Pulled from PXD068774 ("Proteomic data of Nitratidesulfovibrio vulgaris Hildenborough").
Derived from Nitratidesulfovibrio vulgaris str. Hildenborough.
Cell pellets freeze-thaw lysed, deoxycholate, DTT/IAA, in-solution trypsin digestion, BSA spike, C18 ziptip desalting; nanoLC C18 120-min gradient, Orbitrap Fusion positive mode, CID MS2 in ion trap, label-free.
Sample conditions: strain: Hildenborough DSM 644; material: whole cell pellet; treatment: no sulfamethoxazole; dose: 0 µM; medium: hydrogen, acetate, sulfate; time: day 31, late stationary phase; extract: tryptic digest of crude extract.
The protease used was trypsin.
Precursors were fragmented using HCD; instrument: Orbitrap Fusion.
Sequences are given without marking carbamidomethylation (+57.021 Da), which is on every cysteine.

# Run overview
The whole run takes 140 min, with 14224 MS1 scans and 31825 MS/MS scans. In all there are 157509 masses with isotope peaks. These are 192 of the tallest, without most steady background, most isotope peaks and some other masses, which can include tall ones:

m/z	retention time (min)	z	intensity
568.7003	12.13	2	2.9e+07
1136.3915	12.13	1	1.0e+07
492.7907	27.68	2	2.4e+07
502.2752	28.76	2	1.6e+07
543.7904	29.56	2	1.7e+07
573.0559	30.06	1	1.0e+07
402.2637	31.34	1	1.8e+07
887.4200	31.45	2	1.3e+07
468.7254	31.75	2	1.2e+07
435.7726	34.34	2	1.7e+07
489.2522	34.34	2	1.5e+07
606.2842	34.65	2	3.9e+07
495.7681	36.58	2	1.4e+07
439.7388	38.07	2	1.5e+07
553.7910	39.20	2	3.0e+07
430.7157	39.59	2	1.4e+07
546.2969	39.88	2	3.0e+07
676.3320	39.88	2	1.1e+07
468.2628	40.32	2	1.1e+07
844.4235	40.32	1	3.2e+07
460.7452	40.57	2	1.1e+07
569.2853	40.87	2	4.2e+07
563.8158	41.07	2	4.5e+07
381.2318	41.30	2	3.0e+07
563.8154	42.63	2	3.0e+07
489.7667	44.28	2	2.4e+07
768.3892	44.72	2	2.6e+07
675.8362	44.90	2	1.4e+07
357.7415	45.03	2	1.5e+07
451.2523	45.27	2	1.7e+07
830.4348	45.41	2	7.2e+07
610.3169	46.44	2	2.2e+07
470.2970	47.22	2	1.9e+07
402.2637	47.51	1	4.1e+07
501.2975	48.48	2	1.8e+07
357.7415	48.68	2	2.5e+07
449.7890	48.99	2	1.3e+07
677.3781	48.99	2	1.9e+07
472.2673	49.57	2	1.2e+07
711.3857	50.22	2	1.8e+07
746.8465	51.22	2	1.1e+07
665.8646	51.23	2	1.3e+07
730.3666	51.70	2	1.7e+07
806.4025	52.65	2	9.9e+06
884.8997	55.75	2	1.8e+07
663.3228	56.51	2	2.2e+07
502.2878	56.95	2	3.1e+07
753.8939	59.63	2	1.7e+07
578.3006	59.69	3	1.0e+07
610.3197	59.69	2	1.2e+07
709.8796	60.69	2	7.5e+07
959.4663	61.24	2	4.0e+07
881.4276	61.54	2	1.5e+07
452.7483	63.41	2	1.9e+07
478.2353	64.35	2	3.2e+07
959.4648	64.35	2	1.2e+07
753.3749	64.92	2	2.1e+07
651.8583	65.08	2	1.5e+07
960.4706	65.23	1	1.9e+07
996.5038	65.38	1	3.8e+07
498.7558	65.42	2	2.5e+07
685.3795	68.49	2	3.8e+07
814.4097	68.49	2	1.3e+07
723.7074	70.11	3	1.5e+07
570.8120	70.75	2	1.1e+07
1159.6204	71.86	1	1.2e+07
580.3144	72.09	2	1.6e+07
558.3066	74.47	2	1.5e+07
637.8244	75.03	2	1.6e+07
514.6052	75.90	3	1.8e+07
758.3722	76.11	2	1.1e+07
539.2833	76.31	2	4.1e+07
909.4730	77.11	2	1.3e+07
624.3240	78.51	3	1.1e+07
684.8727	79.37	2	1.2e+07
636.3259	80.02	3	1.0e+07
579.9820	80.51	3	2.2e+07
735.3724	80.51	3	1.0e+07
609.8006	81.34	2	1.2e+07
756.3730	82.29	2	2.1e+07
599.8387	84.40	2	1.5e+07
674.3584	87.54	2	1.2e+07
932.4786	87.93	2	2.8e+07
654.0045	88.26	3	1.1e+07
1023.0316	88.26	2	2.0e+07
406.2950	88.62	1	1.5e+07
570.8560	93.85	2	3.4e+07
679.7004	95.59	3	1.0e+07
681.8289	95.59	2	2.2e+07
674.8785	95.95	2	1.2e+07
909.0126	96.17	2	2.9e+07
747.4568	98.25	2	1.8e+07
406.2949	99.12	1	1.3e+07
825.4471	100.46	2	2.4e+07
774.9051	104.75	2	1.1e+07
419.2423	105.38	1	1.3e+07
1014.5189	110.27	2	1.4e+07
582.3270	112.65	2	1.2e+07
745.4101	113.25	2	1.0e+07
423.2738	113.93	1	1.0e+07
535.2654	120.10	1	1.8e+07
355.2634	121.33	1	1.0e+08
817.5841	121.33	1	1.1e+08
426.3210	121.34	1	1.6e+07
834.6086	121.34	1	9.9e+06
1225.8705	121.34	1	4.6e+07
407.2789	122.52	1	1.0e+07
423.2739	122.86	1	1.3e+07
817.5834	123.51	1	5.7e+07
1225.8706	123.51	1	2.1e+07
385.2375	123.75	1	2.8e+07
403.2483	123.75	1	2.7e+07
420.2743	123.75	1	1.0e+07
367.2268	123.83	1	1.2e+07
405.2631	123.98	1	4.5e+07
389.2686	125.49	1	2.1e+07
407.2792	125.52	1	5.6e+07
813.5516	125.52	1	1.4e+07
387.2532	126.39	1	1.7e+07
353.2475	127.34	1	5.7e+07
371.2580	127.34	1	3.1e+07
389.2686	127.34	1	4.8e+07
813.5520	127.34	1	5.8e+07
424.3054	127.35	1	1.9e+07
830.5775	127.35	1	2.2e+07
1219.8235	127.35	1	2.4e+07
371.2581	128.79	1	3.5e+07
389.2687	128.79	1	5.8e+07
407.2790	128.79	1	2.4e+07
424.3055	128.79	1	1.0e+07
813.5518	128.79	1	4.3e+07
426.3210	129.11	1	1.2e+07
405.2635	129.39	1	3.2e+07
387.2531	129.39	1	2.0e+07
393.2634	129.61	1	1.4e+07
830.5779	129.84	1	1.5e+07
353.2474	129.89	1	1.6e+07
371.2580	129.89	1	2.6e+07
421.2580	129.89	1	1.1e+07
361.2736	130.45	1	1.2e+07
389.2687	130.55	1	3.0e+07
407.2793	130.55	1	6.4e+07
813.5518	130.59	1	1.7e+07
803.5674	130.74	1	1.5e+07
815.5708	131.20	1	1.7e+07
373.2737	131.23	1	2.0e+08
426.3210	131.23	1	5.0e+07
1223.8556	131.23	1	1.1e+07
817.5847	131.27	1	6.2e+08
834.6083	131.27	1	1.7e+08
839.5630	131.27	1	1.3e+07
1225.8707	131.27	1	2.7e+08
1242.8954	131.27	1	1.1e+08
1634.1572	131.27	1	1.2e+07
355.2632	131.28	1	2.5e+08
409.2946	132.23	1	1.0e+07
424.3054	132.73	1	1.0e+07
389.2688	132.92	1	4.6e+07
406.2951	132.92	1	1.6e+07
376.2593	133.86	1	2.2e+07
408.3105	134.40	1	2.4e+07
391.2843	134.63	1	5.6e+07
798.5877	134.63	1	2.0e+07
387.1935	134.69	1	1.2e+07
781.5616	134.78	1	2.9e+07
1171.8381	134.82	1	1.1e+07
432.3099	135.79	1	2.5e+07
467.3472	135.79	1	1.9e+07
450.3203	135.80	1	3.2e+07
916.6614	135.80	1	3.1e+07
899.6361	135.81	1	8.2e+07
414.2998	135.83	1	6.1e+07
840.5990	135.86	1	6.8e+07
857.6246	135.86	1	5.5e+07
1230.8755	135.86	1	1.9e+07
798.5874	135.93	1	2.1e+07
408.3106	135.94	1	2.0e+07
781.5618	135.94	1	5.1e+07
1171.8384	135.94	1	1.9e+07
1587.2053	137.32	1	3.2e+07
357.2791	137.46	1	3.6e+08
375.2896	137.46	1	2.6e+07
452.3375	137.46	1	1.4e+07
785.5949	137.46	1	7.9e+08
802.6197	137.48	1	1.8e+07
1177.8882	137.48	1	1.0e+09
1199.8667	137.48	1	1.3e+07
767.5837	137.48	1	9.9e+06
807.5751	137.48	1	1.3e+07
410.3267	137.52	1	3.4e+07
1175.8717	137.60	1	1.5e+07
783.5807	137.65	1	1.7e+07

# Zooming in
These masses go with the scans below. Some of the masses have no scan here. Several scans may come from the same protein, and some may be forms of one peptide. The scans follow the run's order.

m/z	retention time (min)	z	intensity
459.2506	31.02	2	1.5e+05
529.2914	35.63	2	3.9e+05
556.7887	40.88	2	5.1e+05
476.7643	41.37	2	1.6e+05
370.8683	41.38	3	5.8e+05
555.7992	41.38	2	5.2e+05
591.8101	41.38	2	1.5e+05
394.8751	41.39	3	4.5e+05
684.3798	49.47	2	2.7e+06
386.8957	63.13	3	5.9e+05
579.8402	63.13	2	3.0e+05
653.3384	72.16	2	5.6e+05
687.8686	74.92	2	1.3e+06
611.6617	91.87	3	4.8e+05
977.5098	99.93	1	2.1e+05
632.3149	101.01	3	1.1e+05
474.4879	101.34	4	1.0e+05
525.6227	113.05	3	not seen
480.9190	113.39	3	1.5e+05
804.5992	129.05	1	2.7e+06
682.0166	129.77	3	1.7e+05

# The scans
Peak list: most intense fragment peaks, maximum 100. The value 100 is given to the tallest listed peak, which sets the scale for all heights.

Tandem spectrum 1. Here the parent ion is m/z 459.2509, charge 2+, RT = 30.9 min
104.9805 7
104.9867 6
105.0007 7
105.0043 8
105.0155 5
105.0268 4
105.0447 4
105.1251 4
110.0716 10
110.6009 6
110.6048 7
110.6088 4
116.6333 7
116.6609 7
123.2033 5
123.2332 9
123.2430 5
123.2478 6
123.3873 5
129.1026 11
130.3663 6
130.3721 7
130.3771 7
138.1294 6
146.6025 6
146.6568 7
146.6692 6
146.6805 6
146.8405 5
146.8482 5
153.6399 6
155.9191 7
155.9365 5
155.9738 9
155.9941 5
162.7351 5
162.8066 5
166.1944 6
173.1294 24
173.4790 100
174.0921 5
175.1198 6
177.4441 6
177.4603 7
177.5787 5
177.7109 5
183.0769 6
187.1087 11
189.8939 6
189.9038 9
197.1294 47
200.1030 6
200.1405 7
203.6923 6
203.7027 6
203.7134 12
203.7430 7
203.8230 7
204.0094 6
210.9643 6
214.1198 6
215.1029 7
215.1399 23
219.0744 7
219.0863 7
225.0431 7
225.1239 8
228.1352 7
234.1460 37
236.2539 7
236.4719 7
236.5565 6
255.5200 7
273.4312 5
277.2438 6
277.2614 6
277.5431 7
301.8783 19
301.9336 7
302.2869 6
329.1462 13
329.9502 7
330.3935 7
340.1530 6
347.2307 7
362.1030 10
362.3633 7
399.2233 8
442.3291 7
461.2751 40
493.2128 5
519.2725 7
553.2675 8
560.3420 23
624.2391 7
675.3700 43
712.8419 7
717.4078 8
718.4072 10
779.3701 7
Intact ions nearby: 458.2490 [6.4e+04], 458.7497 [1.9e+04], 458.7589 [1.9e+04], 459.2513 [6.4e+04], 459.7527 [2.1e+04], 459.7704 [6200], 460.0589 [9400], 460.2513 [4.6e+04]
Assigned peaks: 129.1026 -> y1-H2O, 215.1399 -> a2, 225.1239 -> b2-H2O, 234.1460 -> y2, 329.1462 -> internal DVN, 340.1530 -> b3-H2O, 347.2307 -> y3, 461.2751 -> y4, 553.2675 -> b5-H2O, 560.3420 -> y5, 675.3700 -> y6
Peptide call: ELDVNLSK [near certain]
Protein: Phosphoenolpyruvate synthase (DVU_1833, Q72B07)

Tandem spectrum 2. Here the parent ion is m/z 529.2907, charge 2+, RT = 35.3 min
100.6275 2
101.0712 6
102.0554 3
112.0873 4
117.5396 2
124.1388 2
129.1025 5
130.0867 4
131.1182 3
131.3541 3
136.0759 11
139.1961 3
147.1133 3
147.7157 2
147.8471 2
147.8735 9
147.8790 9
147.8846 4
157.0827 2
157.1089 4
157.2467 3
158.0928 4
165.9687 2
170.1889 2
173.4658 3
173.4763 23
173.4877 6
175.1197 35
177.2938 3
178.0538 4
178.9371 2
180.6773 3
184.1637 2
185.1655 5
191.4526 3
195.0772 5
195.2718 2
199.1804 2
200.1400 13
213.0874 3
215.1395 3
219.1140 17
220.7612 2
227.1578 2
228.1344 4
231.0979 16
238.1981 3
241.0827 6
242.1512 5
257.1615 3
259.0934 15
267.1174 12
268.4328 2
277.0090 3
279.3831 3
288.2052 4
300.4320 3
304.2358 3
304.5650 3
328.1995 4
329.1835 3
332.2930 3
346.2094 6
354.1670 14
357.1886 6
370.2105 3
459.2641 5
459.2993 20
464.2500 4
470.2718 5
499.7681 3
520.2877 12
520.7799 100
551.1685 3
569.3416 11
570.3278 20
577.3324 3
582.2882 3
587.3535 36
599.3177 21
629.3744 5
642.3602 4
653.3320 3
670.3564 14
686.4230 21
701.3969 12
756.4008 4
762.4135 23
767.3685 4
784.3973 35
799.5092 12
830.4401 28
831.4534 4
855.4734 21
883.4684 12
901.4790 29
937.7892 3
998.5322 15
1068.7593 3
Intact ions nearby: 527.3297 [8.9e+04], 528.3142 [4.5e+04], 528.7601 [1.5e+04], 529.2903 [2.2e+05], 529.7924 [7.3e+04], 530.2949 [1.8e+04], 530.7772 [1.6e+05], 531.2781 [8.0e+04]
Assigned peaks: 102.0554 -> Imm-E, 112.0873 -> Imm-R-NH3, 157.1089 -> y1-H2O, 158.0928 -> y1-NH3, 175.1197 -> y1, 257.1615 -> y2-NH3, 357.1886 -> b3, 459.2641 -> y4, 470.2718 -> b4, 520.2877 -> parent-H2O 2+, 520.7799 -> parent-NH3 2+, 582.2882 -> b5-NH3, 599.3177 -> b5, 642.3602 -> a6, 653.3320 -> b6-NH3, 670.3564 -> b6, 701.3969 -> y6, 756.4008 -> a7, 767.3685 -> b7-NH3, 784.3973 -> b7, 830.4401 -> y7, 855.4734 -> a8, 883.4684 -> b8, 901.4790 -> y8
Peptide call: RAEIEANVR [near certain]
Protein: Phosphoenolpyruvate synthase (DVU_1833, Q72B07)
Likely co-fragmented peptide: EELVQLQAK, charge 2, m/z 529.30; its peaks: 147.1133 -> y1, 259.0934 -> b2, 346.2094 -> y3, 587.3535 -> y5, 686.4230 -> y6, 799.5092 -> y7

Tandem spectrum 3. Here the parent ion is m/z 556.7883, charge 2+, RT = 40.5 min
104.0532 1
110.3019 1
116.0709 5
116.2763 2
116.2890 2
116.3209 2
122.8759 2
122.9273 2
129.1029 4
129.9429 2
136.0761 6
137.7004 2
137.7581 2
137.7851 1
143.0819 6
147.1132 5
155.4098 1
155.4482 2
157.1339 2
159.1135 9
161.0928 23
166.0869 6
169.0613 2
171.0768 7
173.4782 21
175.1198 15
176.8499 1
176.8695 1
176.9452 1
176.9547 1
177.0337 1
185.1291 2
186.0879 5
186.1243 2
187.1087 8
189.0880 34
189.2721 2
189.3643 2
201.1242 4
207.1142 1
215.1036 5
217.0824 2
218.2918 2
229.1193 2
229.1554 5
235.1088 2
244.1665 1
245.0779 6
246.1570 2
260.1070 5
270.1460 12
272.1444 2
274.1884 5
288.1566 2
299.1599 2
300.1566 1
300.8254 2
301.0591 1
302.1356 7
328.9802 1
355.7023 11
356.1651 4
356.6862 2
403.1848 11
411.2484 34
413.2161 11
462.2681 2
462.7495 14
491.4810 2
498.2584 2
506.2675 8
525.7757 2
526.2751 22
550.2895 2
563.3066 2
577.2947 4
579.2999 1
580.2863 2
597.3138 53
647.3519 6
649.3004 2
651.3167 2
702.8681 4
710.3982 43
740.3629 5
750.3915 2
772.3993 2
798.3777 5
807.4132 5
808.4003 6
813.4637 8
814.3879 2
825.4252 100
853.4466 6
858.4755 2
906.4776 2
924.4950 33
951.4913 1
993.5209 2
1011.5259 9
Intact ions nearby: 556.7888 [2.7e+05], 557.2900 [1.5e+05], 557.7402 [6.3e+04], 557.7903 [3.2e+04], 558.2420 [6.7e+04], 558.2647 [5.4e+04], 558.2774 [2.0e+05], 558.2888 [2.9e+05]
Assigned peaks: 157.1339 -> internal LA-CO, 159.1135 -> internal SV-CO, 161.0928 -> a2, 171.0768 -> b2-H2O, 175.1198 -> y1, 185.1291 -> internal LA, 187.1087 -> internal SV, 189.0880 -> b2, 201.1242 -> internal DL-CO, 215.1036 -> internal VD, 229.1193 -> internal DL, 270.1460 -> b3-H2O, 274.1884 -> y2, 288.1566 -> b3, 299.1599 -> y5 2+, 300.1566 -> internal DLA, 302.1356 -> internal SVD, 355.7023 -> y6 2+, 403.1848 -> b4, 411.2484 -> y3, 413.2161 -> y7 2+, 462.7495 -> y8 2+, 498.2584 -> b5-H2O, 506.2675 -> y9 2+, 526.2751 -> y4, 579.2999 -> y5-H2O, 580.2863 -> y5-NH3, 597.3138 -> y5, 710.3982 -> y6, 807.4132 -> y7-H2O, 808.4003 -> y7-NH3, 825.4252 -> y7, 906.4776 -> y8-H2O, 924.4950 -> y8, 993.5209 -> y9-H2O, 1011.5259 -> y9
Peptide call: TSVDLADHVR [near certain]
Protein: Phosphoenolpyruvate synthase (DVU_1833, Q72B07)

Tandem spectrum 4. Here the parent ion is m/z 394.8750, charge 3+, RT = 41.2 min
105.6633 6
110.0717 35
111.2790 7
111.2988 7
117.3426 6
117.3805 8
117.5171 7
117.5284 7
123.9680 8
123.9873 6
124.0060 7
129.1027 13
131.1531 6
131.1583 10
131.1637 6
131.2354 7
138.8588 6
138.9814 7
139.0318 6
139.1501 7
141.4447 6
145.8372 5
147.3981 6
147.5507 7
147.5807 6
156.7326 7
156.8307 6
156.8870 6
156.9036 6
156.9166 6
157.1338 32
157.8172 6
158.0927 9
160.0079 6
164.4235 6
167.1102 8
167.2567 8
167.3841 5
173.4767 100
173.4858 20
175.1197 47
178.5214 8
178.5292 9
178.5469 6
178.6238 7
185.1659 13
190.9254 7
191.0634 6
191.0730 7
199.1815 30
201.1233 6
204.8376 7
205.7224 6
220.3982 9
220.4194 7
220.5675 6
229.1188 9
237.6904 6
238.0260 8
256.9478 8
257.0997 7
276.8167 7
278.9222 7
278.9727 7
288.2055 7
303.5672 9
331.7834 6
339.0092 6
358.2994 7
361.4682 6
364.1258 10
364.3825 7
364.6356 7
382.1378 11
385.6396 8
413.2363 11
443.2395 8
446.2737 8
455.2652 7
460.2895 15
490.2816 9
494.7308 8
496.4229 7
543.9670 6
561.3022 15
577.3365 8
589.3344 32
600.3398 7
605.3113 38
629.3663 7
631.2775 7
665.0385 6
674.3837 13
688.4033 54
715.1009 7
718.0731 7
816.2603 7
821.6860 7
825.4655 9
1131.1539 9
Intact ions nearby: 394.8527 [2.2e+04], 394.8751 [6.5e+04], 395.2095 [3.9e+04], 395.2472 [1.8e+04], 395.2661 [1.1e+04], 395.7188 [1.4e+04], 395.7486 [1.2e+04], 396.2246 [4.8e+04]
Assigned peaks: 110.0717 -> Imm-H, 158.0927 -> y1-NH3, 175.1197 -> y1, 201.1233 -> a2, 229.1188 -> b2, 364.1258 -> internal DEH-H2O, 382.1378 -> internal DEH, 413.2363 -> y7 2+, 460.2895 -> y4, 589.3344 -> y5, 688.4033 -> y6, 825.4655 -> y7
Peptide call: LDEHVELATR [near certain]
Protein: Phosphoenolpyruvate synthase (DVU_1833, Q72B07)

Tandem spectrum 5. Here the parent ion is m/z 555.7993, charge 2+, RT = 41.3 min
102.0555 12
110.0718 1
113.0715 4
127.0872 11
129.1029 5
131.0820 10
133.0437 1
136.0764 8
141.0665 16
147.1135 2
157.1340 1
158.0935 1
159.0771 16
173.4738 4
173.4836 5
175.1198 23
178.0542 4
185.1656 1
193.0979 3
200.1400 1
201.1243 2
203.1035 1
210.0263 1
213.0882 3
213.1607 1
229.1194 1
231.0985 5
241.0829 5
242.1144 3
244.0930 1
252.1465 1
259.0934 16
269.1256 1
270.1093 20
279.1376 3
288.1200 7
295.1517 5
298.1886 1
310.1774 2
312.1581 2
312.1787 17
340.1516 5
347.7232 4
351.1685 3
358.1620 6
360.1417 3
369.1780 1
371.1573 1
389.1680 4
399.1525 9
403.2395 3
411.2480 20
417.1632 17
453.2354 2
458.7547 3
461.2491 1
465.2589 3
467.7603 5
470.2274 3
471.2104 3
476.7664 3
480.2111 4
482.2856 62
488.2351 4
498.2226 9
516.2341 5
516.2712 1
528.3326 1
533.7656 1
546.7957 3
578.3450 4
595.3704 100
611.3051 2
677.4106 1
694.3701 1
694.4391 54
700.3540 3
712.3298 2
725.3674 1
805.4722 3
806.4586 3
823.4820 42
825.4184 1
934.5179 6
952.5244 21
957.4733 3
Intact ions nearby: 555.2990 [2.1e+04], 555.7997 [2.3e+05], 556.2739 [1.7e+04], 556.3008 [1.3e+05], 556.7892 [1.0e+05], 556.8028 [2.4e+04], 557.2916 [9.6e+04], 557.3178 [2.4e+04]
Assigned peaks: 102.0555 -> Imm-E, 110.0718 -> Imm-H, 131.0820 -> a2, 141.0665 -> b2-H2O, 158.0935 -> y1-NH3, 159.0771 -> b2, 175.1198 -> y1, 185.1656 -> internal VL-CO, 201.1243 -> internal EV-CO, 203.1035 -> internal TE-CO, 213.0882 -> internal TE-H2O, 213.1607 -> internal VL, 229.1194 -> internal EV, 231.0985 -> internal TE, 241.0829 -> internal EE-H2O, 259.0934 -> internal EE, 270.1093 -> b3-H2O, 288.1200 -> b3, 295.1517 -> y2-NH3, 298.1886 -> y5 2+, 312.1787 -> y2, 340.1516 -> internal EEV-H2O, 347.7232 -> y6 2+, 358.1620 -> internal EEV, 360.1417 -> internal TEE, 389.1680 -> a4, 399.1525 -> b4-H2O, 403.2395 -> y7-H2O 2+, 411.2480 -> y3, 417.1632 -> b4, 465.2589 -> y4-NH3, 467.7603 -> y8-H2O 2+, 476.7664 -> y8 2+, 482.2856 -> y4, 488.2351 -> a5, 498.2226 -> b5-H2O, 516.2341 -> b5, 546.7957 -> parent-H2O 2+, 578.3450 -> y5-NH3, 595.3704 -> y5, 611.3051 -> b6-H2O, 677.4106 -> y6-NH3, 694.4391 -> y6, 700.3540 -> b7, 805.4722 -> y7-H2O, 806.4586 -> y7-NH3, 823.4820 -> y7, 934.5179 -> y8-H2O, 952.5244 -> y8
Peptide call: GTEEVLAVHR [near certain]
Protein: Phosphoenolpyruvate synthase (DVU_1833, Q72B07)

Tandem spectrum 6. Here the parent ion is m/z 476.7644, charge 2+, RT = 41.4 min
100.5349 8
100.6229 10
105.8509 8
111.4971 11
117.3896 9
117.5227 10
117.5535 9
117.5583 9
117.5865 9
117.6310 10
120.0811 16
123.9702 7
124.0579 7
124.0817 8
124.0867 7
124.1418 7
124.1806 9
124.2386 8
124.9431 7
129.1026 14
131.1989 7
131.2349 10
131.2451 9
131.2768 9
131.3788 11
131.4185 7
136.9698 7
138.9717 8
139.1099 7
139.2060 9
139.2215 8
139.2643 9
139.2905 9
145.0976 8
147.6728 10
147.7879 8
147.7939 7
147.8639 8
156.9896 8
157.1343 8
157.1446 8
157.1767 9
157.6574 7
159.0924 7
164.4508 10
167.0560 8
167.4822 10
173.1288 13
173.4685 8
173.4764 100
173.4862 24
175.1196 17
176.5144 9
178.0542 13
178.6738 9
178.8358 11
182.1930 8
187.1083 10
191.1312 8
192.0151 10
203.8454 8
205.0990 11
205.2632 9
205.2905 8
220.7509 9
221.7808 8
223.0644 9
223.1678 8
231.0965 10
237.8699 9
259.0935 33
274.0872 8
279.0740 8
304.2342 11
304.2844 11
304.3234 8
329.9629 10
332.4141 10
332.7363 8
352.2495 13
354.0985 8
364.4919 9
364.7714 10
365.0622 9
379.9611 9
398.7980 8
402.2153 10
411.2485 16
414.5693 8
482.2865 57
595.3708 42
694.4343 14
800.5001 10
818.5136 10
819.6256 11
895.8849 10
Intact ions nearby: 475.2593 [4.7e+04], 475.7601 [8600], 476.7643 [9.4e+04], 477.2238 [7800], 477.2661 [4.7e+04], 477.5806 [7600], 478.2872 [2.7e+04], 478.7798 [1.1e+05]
Relative to scan 5, the neutral mass is about 158.07 Da lighter. The two peak together, so the shorter may have broken off the longer in the ion source. Recurring here: that scan's y1, y3, y4, y5 and y6. Shifted by that mass: that scan's b4 to 259.0935 (b2 here).
Assigned peaks: 175.1196 -> y1, 231.0965 -> a2, 259.0935 -> b2, 411.2485 -> y3, 482.2865 -> y4, 595.3708 -> y5, 694.4343 -> y6
Peptide call: EEVLAVHR [near certain]
Protein: Phosphoenolpyruvate synthase (DVU_1833, Q72B07)

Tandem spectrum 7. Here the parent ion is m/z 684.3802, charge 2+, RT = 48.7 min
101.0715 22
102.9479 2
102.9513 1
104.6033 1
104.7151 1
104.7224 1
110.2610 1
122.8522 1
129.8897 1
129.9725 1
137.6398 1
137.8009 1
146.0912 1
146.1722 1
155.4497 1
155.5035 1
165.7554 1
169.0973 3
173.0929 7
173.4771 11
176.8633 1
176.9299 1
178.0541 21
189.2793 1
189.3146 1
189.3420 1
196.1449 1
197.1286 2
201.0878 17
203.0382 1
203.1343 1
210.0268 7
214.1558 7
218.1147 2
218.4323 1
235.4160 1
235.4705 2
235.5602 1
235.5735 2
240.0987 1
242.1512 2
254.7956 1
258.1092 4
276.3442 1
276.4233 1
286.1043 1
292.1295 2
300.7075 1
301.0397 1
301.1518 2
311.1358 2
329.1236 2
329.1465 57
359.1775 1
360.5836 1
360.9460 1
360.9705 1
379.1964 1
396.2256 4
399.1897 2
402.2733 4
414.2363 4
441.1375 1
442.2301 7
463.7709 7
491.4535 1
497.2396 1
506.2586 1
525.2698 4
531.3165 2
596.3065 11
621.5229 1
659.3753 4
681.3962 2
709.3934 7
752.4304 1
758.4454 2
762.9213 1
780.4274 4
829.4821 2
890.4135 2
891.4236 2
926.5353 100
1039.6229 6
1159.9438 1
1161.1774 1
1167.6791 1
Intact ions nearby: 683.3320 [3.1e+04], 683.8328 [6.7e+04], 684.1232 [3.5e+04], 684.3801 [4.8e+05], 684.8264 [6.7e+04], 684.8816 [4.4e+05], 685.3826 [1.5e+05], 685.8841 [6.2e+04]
Assigned peaks: 101.0715 -> Imm-Q, 169.0973 -> internal PA, 173.0929 -> a2, 201.0878 -> b2, 214.1558 -> internal QI-CO, 240.0987 -> internal EQ-H2O, 242.1512 -> internal QI, 258.1092 -> internal EQ, 301.1518 -> a3, 311.1358 -> b3-H2O, 329.1465 -> b3, 396.2256 -> internal PAVQ, 402.2733 -> y4, 414.2363 -> a4, 442.2301 -> b4, 463.7709 -> y9 2+, 525.2698 -> internal PAVQE, 531.3165 -> y5, 596.3065 -> internal PAVQEA, 659.3753 -> y6, 681.3962 -> a7, 709.3934 -> b7, 758.4454 -> y7, 829.4821 -> y8, 926.5353 -> y9, 1039.6229 -> y10, 1167.6791 -> y11
Peptide call: AEQIPAVQEALAK [near certain]
Protein: Phosphoenolpyruvate synthase (DVU_1833, Q72B07)

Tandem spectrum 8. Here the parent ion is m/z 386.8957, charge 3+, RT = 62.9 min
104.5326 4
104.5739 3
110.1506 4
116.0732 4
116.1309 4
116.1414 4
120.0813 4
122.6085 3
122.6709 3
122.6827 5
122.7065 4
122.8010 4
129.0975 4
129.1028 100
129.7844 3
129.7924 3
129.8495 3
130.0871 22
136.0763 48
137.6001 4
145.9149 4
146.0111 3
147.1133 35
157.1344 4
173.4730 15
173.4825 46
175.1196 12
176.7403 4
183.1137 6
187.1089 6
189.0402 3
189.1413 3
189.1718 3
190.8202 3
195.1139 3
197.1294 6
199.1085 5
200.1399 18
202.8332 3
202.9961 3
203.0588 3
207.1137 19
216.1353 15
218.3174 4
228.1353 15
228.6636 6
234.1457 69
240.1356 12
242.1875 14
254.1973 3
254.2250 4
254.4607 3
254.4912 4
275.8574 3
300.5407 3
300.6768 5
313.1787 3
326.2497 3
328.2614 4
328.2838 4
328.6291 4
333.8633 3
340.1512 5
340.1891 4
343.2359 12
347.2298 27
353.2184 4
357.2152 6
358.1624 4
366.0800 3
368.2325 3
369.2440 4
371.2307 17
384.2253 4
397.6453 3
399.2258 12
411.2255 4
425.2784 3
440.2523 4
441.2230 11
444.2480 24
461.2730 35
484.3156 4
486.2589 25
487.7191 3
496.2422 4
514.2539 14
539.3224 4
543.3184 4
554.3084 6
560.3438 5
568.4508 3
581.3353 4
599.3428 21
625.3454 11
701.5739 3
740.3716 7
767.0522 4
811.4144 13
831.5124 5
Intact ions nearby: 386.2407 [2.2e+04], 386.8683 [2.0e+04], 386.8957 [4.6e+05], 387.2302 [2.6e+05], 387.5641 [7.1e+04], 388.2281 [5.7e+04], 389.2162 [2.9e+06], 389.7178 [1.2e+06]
Against scan 1, the neutral mass is about 241.18 Da heavier. Shared peaks include scan 1's y2, y3, y4 and y5.
Assigned peaks: 129.1028 -> y1-H2O, 130.0871 -> y1-NH3, 147.1133 -> y1, 216.1353 -> y2-H2O, 234.1457 -> y2, 242.1875 -> b2, 340.1512 -> internal ELD-H2O, 343.2359 -> a3, 347.2298 -> y3, 353.2184 -> b3-H2O, 358.1624 -> internal ELD, 371.2307 -> b3, 444.2480 -> y4-NH3, 461.2730 -> y4, 484.3156 -> b4, 486.2589 -> internal KELD, 543.3184 -> y5-NH3, 560.3438 -> y5, 581.3353 -> b5-H2O, 599.3428 -> b5
Peptide call: LKELDVNLSK [near certain]
Protein: Phosphoenolpyruvate synthase (DVU_1833, Q72B07)

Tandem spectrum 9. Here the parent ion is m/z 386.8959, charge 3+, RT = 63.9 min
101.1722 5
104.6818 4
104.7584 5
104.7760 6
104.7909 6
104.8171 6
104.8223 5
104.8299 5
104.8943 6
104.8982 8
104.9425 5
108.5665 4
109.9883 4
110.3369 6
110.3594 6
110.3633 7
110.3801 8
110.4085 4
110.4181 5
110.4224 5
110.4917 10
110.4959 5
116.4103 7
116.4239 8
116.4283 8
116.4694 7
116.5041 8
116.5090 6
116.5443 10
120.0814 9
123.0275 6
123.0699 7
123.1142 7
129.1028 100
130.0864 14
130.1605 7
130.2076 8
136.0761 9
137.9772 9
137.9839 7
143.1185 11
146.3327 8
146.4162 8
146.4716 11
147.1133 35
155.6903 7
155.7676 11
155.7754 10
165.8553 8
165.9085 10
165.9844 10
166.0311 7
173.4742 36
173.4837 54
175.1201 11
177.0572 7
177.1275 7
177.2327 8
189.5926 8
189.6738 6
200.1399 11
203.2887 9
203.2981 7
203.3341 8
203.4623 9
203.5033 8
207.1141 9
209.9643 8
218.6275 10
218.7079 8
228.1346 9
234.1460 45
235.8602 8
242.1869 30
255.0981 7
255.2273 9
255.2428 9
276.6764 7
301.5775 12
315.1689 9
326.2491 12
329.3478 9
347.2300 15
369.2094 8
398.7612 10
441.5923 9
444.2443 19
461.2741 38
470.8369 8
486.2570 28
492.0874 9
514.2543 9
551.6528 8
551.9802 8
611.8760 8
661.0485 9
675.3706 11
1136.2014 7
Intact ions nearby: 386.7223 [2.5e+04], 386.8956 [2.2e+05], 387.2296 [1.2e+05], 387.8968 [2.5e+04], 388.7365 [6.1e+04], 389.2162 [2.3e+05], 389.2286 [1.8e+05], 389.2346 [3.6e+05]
Same precursor as scan 8. Recurring here: scan 8's b2, y1, y2, y3 and y4.
Assigned peaks: 129.1028 -> y1-H2O, 130.0864 -> y1-NH3, 147.1133 -> y1, 234.1460 -> y2, 242.1869 -> b2, 347.2300 -> y3, 444.2443 -> y4-NH3, 461.2741 -> y4, 675.3706 -> y6
Peptide call: LKELDVNLSK [near certain]
Protein: Phosphoenolpyruvate synthase (DVU_1833, Q72B07)

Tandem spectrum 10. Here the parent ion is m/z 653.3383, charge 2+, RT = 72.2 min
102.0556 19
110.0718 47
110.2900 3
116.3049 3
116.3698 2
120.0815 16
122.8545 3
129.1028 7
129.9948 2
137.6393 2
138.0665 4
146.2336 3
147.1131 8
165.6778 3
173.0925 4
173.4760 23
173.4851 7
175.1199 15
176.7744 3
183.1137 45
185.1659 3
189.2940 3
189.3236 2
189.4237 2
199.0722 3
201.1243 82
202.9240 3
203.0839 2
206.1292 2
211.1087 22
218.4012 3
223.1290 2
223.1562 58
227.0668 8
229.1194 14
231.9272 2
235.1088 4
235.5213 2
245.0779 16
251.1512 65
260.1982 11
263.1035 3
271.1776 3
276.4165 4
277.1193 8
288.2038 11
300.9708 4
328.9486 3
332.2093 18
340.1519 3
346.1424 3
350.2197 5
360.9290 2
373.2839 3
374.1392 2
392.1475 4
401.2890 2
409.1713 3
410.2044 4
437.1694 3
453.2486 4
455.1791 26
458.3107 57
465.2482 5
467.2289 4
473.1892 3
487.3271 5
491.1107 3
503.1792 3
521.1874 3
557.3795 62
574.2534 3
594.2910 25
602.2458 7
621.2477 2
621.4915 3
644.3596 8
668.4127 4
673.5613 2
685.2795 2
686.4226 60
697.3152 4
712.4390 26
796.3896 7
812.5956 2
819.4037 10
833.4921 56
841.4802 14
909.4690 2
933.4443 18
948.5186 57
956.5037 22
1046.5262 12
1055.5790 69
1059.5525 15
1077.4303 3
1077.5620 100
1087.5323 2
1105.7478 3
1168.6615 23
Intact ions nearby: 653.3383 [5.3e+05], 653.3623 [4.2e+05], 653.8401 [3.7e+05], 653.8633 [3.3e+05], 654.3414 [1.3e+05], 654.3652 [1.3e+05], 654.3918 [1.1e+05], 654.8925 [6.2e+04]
Assigned peaks: 102.0556 -> a1, 120.0815 -> Imm-F, 175.1199 -> y1, 201.1243 -> a2, 211.1087 -> b2-H2O, 227.0668 -> internal ED-H2O, 229.1194 -> b2, 235.1088 -> internal DF-CO, 245.0779 -> internal ED, 263.1035 -> internal DF, 271.1776 -> y2-NH3, 277.1193 -> internal FE, 288.2038 -> y2, 340.1519 -> b3-H2O, 374.1392 -> internal EDF-H2O, 392.1475 -> internal EDF, 401.2890 -> y3, 455.1791 -> b4-H2O, 458.3107 -> y4, 473.1892 -> b4, 521.1874 -> internal EDFE, 557.3795 -> y5, 602.2458 -> b5-H2O, 668.4127 -> y6-H2O, 686.4226 -> y6, 833.4921 -> y7, 948.5186 -> y8, 1059.5525 -> y9-H2O, 1077.5620 -> y9
Peptide call: EVEDFEVGLLR [near certain]
Protein: Phosphoenolpyruvate synthase (DVU_1833, Q72B07)
Likely co-fragmented peptide: HLVDEPQNLIK, charge 2, m/z 653.36; its peaks: 147.1131 -> y1, 251.1512 -> b2, 260.1982 -> y2, 350.2197 -> b3, 373.2839 -> y3, 465.2482 -> b4, 487.3271 -> y4, 594.2910 -> b5, 712.4390 -> y6, 819.4037 -> b7, 841.4802 -> y7, 933.4443 -> b8, 956.5037 -> y8, 1046.5262 -> b9, 1055.5790 -> y9, 1168.6615 -> y10

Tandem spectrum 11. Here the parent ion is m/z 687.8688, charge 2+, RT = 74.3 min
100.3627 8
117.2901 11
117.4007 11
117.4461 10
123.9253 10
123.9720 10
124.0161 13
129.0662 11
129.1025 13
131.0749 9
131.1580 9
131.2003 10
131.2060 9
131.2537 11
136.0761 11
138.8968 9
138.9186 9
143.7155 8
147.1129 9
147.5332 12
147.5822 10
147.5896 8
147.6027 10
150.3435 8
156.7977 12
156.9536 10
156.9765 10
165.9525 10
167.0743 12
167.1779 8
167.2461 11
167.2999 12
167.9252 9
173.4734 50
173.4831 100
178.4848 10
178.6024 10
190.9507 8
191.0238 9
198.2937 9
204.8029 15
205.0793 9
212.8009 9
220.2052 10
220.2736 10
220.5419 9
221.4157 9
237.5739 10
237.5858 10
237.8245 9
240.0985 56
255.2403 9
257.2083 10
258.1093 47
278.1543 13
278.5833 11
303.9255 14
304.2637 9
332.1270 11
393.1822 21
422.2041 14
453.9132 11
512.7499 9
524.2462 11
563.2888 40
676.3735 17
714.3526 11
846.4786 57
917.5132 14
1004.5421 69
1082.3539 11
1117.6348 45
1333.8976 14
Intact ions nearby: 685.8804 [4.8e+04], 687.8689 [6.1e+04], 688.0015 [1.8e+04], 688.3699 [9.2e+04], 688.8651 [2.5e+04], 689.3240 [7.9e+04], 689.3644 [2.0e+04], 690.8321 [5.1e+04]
Assigned peaks: 129.1025 -> y1-H2O, 147.1129 -> y1, 240.0985 -> b2-H2O, 258.1093 -> b2, 278.1543 -> y2, 393.1822 -> y3, 563.2888 -> y5, 676.3735 -> y6, 846.4786 -> y8, 917.5132 -> y9, 1004.5421 -> y10, 1117.6348 -> y11
Peptide call: EQLSAGLIGIDMK [near certain]
Protein: Phosphoenolpyruvate synthase (DVU_1833, Q72B07)

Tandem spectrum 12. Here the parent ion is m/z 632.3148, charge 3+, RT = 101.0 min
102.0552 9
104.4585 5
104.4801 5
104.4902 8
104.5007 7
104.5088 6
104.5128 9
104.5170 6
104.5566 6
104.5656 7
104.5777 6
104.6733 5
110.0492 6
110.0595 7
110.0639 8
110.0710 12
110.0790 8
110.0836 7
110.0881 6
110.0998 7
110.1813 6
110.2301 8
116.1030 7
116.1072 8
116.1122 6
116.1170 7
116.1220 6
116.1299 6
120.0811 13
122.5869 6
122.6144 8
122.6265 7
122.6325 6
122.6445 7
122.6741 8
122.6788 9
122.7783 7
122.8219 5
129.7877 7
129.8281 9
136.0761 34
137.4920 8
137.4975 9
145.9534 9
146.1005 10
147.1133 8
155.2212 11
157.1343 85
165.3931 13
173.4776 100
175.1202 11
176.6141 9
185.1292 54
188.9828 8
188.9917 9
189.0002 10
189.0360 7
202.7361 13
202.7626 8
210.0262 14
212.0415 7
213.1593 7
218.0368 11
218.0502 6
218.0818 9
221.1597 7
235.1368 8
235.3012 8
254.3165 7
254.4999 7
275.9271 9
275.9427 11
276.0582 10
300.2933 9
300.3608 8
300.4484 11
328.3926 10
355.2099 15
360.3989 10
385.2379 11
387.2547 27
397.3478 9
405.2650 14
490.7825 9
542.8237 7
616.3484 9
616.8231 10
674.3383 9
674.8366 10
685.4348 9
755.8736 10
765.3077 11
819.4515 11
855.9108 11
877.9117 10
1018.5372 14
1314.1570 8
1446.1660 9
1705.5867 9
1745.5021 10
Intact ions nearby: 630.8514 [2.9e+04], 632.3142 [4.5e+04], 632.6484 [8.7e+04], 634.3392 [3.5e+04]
Assigned peaks: 102.0552 -> Imm-E, 110.0710 -> Imm-H, 136.0761 -> Imm-Y, 147.1133 -> y1, 157.1343 -> a2, 185.1292 -> b2, 355.2099 -> y3, 616.8231 -> y11 2+, 674.3383 -> y12 2+, 674.8366 -> y12 2+ 13C, 755.8736 -> y13 2+, 819.4515 -> y7, 855.9108 -> y15 2+
Peptide call: ALEAYDNGELEHVVHAK [very likely]
Protein: Phosphoenolpyruvate synthase (DVU_1833, Q72B07)

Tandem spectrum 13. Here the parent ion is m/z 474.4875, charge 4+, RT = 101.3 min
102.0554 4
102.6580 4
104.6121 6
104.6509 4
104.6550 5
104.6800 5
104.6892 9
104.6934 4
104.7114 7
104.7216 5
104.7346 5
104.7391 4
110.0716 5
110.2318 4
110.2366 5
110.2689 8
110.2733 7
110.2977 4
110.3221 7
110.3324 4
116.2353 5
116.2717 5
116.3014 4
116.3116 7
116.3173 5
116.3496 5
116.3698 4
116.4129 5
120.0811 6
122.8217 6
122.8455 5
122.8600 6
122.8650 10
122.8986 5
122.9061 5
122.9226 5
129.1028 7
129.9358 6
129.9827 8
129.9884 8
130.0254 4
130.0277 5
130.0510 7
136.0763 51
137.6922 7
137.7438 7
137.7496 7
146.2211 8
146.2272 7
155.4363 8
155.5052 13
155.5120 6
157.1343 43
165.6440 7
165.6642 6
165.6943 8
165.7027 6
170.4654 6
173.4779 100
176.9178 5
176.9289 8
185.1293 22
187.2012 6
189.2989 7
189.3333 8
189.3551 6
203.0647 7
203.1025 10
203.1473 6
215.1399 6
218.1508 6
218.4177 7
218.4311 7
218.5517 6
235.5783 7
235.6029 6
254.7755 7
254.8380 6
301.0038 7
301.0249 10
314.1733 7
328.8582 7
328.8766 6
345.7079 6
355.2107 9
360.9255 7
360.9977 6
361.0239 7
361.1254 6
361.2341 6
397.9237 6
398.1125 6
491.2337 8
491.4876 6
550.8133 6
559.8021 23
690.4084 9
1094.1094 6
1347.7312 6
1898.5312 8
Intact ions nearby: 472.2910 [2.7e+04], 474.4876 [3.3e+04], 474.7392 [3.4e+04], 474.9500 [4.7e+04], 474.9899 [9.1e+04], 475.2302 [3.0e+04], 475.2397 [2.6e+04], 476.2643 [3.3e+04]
Assigned peaks: 102.0554 -> Imm-E, 110.0716 -> Imm-H, 129.1028 -> y1-H2O, 136.0763 -> Imm-Y, 157.1343 -> a2, 185.1293 -> b2, 218.1508 -> y2, 314.1733 -> b3, 345.7079 -> y6 2+, 355.2107 -> y3, 559.8021 -> y10 2+, 690.4084 -> y6
Peptide call: ALEAYDNGELEHVVHAK [very likely]
Protein: Phosphoenolpyruvate synthase (DVU_1833, Q72B07)

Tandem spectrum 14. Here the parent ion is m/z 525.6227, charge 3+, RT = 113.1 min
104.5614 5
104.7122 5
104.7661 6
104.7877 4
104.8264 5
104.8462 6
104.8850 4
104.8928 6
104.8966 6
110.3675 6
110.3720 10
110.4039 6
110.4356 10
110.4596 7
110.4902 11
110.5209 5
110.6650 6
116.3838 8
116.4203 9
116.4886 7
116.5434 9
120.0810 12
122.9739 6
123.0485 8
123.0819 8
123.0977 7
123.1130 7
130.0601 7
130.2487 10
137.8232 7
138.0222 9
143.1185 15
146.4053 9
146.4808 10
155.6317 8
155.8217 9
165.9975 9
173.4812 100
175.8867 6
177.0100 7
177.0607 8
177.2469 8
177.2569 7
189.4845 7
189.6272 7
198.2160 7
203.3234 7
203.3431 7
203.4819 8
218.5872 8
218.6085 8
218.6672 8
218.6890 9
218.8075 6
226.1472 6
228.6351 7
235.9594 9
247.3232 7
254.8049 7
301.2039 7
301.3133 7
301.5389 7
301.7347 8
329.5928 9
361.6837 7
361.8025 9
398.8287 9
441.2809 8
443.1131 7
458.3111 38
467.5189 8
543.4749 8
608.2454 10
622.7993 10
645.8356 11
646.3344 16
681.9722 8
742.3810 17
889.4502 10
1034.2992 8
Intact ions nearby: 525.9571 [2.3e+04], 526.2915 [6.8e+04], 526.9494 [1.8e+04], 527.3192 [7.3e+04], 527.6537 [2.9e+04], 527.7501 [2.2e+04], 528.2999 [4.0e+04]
Assigned peaks: 120.0810 -> Imm-F, 441.2809 -> y4-NH3, 458.3111 -> y4, 742.3810 -> b6, 889.4502 -> b7
Peptide call: LREVEDFEVGLLR [very likely]
Protein: Phosphoenolpyruvate synthase (DVU_1833, Q72B07)

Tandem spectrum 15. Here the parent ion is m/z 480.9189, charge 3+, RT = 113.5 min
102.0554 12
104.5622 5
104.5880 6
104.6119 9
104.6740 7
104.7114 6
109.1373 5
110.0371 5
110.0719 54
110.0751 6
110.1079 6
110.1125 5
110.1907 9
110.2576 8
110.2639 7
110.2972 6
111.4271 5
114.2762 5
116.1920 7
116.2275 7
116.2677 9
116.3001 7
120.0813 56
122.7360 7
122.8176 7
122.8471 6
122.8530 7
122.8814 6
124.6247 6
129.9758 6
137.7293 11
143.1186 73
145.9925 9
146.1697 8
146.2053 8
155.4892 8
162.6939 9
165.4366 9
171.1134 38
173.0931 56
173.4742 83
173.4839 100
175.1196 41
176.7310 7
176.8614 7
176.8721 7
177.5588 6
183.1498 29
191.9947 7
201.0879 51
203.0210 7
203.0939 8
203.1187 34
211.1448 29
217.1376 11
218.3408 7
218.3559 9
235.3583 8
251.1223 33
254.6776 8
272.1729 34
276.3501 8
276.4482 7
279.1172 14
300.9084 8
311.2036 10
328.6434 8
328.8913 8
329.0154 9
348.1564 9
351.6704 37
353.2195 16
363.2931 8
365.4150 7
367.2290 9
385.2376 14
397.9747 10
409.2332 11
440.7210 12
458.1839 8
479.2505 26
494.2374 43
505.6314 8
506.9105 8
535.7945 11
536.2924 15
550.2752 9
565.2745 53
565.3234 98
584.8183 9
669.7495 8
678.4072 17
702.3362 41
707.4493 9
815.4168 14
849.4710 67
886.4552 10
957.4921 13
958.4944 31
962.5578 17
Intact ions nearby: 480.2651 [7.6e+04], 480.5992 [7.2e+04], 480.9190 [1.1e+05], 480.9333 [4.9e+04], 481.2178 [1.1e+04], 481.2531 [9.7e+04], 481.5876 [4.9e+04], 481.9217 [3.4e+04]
Assigned peaks: 102.0554 -> Imm-E, 110.0719 -> Imm-H, 120.0813 -> Imm-F, 173.0931 -> a2, 175.1196 -> y1, 201.0879 -> b2, 272.1729 -> y2, 348.1564 -> b3, 409.2332 -> y3, 565.3234 -> y5, 678.4072 -> y6, 849.4710 -> y8, 962.5578 -> y9
Peptide call: AEFMLGNIGVHPR [near certain]
Protein: Phosphoenolpyruvate synthase (DVU_1833, Q72B07)
Likely co-fragmented peptide: GLTPLAAIHAGFDR, charge 3, m/z 480.27; its peaks: 171.1134 -> b2, 494.2374 -> y4, 565.2745 -> y5, 702.3362 -> y6, 815.4168 -> y7, 886.4552 -> y8, 957.4921 -> y9

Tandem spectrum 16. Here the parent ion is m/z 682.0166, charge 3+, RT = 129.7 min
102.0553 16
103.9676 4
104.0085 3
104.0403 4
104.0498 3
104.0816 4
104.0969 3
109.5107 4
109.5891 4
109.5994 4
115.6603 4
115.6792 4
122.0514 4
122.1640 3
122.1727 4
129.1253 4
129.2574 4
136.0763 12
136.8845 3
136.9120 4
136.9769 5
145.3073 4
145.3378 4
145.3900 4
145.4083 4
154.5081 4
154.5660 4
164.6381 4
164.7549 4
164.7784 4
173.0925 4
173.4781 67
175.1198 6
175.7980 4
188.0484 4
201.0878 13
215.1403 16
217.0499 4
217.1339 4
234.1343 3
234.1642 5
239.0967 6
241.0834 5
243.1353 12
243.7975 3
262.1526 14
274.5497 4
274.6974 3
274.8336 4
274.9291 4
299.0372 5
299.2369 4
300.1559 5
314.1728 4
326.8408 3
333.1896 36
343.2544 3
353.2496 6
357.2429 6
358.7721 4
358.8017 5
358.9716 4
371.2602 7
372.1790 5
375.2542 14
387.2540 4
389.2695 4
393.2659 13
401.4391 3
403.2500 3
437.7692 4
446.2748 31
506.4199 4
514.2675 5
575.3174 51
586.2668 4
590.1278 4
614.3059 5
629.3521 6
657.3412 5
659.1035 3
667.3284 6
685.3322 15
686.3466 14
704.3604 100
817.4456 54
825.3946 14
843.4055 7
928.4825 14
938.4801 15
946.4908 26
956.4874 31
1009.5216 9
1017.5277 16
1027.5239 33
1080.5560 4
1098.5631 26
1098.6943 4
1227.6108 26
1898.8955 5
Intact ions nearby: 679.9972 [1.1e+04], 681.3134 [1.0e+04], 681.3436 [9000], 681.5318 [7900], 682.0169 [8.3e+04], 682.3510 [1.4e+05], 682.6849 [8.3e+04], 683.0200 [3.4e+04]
Assigned peaks: 102.0553 -> a1, 136.0763 -> Imm-Y, 173.0925 -> internal AE-CO, 175.1198 -> y1, 201.0878 -> internal AE, 215.1403 -> internal EI-CO, 243.1353 -> internal EI, 262.1526 -> y2, 314.1728 -> internal AEI, 333.1896 -> y3, 372.1790 -> internal EIE, 446.2748 -> y4, 514.2675 -> b10 2+, 575.3174 -> y5, 586.2668 -> b5, 614.3059 -> b12 2+, 657.3412 -> a6, 667.3284 -> b6-H2O, 685.3322 -> b6, 686.3466 -> y6-H2O, 704.3604 -> y6, 817.4456 -> y7, 825.3946 -> b8-H2O, 843.4055 -> b8, 928.4825 -> y8-H2O, 938.4801 -> b9-H2O, 946.4908 -> y8, 956.4874 -> b9, 1009.5216 -> b10-H2O, 1017.5277 -> y9, 1027.5239 -> b10, 1080.5560 -> b11-H2O, 1098.5631 -> b11, 1227.6108 -> b12
Peptide call: EYVGHVTGLAAEIEELASR [near certain]
Protein: Phosphoenolpyruvate synthase (DVU_1833, Q72B07)

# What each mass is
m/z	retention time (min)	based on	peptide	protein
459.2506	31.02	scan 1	ELDVNLSK	Phosphoenolpyruvate synthase (Q72B07)
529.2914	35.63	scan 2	RAEIEANVR	Phosphoenolpyruvate synthase (Q72B07)
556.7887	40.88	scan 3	TSVDLADHVR	Phosphoenolpyruvate synthase (Q72B07)
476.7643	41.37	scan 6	EEVLAVHR	Phosphoenolpyruvate synthase (Q72B07)
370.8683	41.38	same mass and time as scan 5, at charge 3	GTEEVLAVHR	Phosphoenolpyruvate synthase (Q72B07)
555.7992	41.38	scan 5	GTEEVLAVHR	Phosphoenolpyruvate synthase (Q72B07)
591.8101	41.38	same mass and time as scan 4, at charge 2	LDEHVELATR	Phosphoenolpyruvate synthase (Q72B07)
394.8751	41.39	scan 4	LDEHVELATR	Phosphoenolpyruvate synthase (Q72B07)
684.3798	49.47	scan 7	AEQIPAVQEALAK	Phosphoenolpyruvate synthase (Q72B07)
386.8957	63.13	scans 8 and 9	LKELDVNLSK	Phosphoenolpyruvate synthase (Q72B07)
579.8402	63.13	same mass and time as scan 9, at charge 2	LKELDVNLSK	Phosphoenolpyruvate synthase (Q72B07)
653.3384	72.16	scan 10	EVEDFEVGLLR	Phosphoenolpyruvate synthase (Q72B07)
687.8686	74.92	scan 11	EQLSAGLIGIDMK	Phosphoenolpyruvate synthase (Q72B07)
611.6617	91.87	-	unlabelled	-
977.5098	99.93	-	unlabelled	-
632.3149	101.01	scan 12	ALEAYDNGELEHVVHAK	Phosphoenolpyruvate synthase (Q72B07)
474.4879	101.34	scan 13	ALEAYDNGELEHVVHAK	Phosphoenolpyruvate synthase (Q72B07)
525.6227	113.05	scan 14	LREVEDFEVGLLR	Phosphoenolpyruvate synthase (Q72B07)
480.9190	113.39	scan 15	AEFMLGNIGVHPR	Phosphoenolpyruvate synthase (Q72B07)
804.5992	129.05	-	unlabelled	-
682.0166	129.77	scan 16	EYVGHVTGLAAEIEELASR	Phosphoenolpyruvate synthase (Q72B07)

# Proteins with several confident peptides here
- Scans 1, 2, 3, 4, 5, 6, 7, 8, 9, 10, 11, 12, 13, 14, 15 and 16: 14 peptides of Phosphoenolpyruvate synthase (DVU_1833, Q72B07). These scans cover residues 608-660, 664-676, 679-697, 702-711, 720-729, 736-745, 768-776 and 782-794 of its 1191 residues.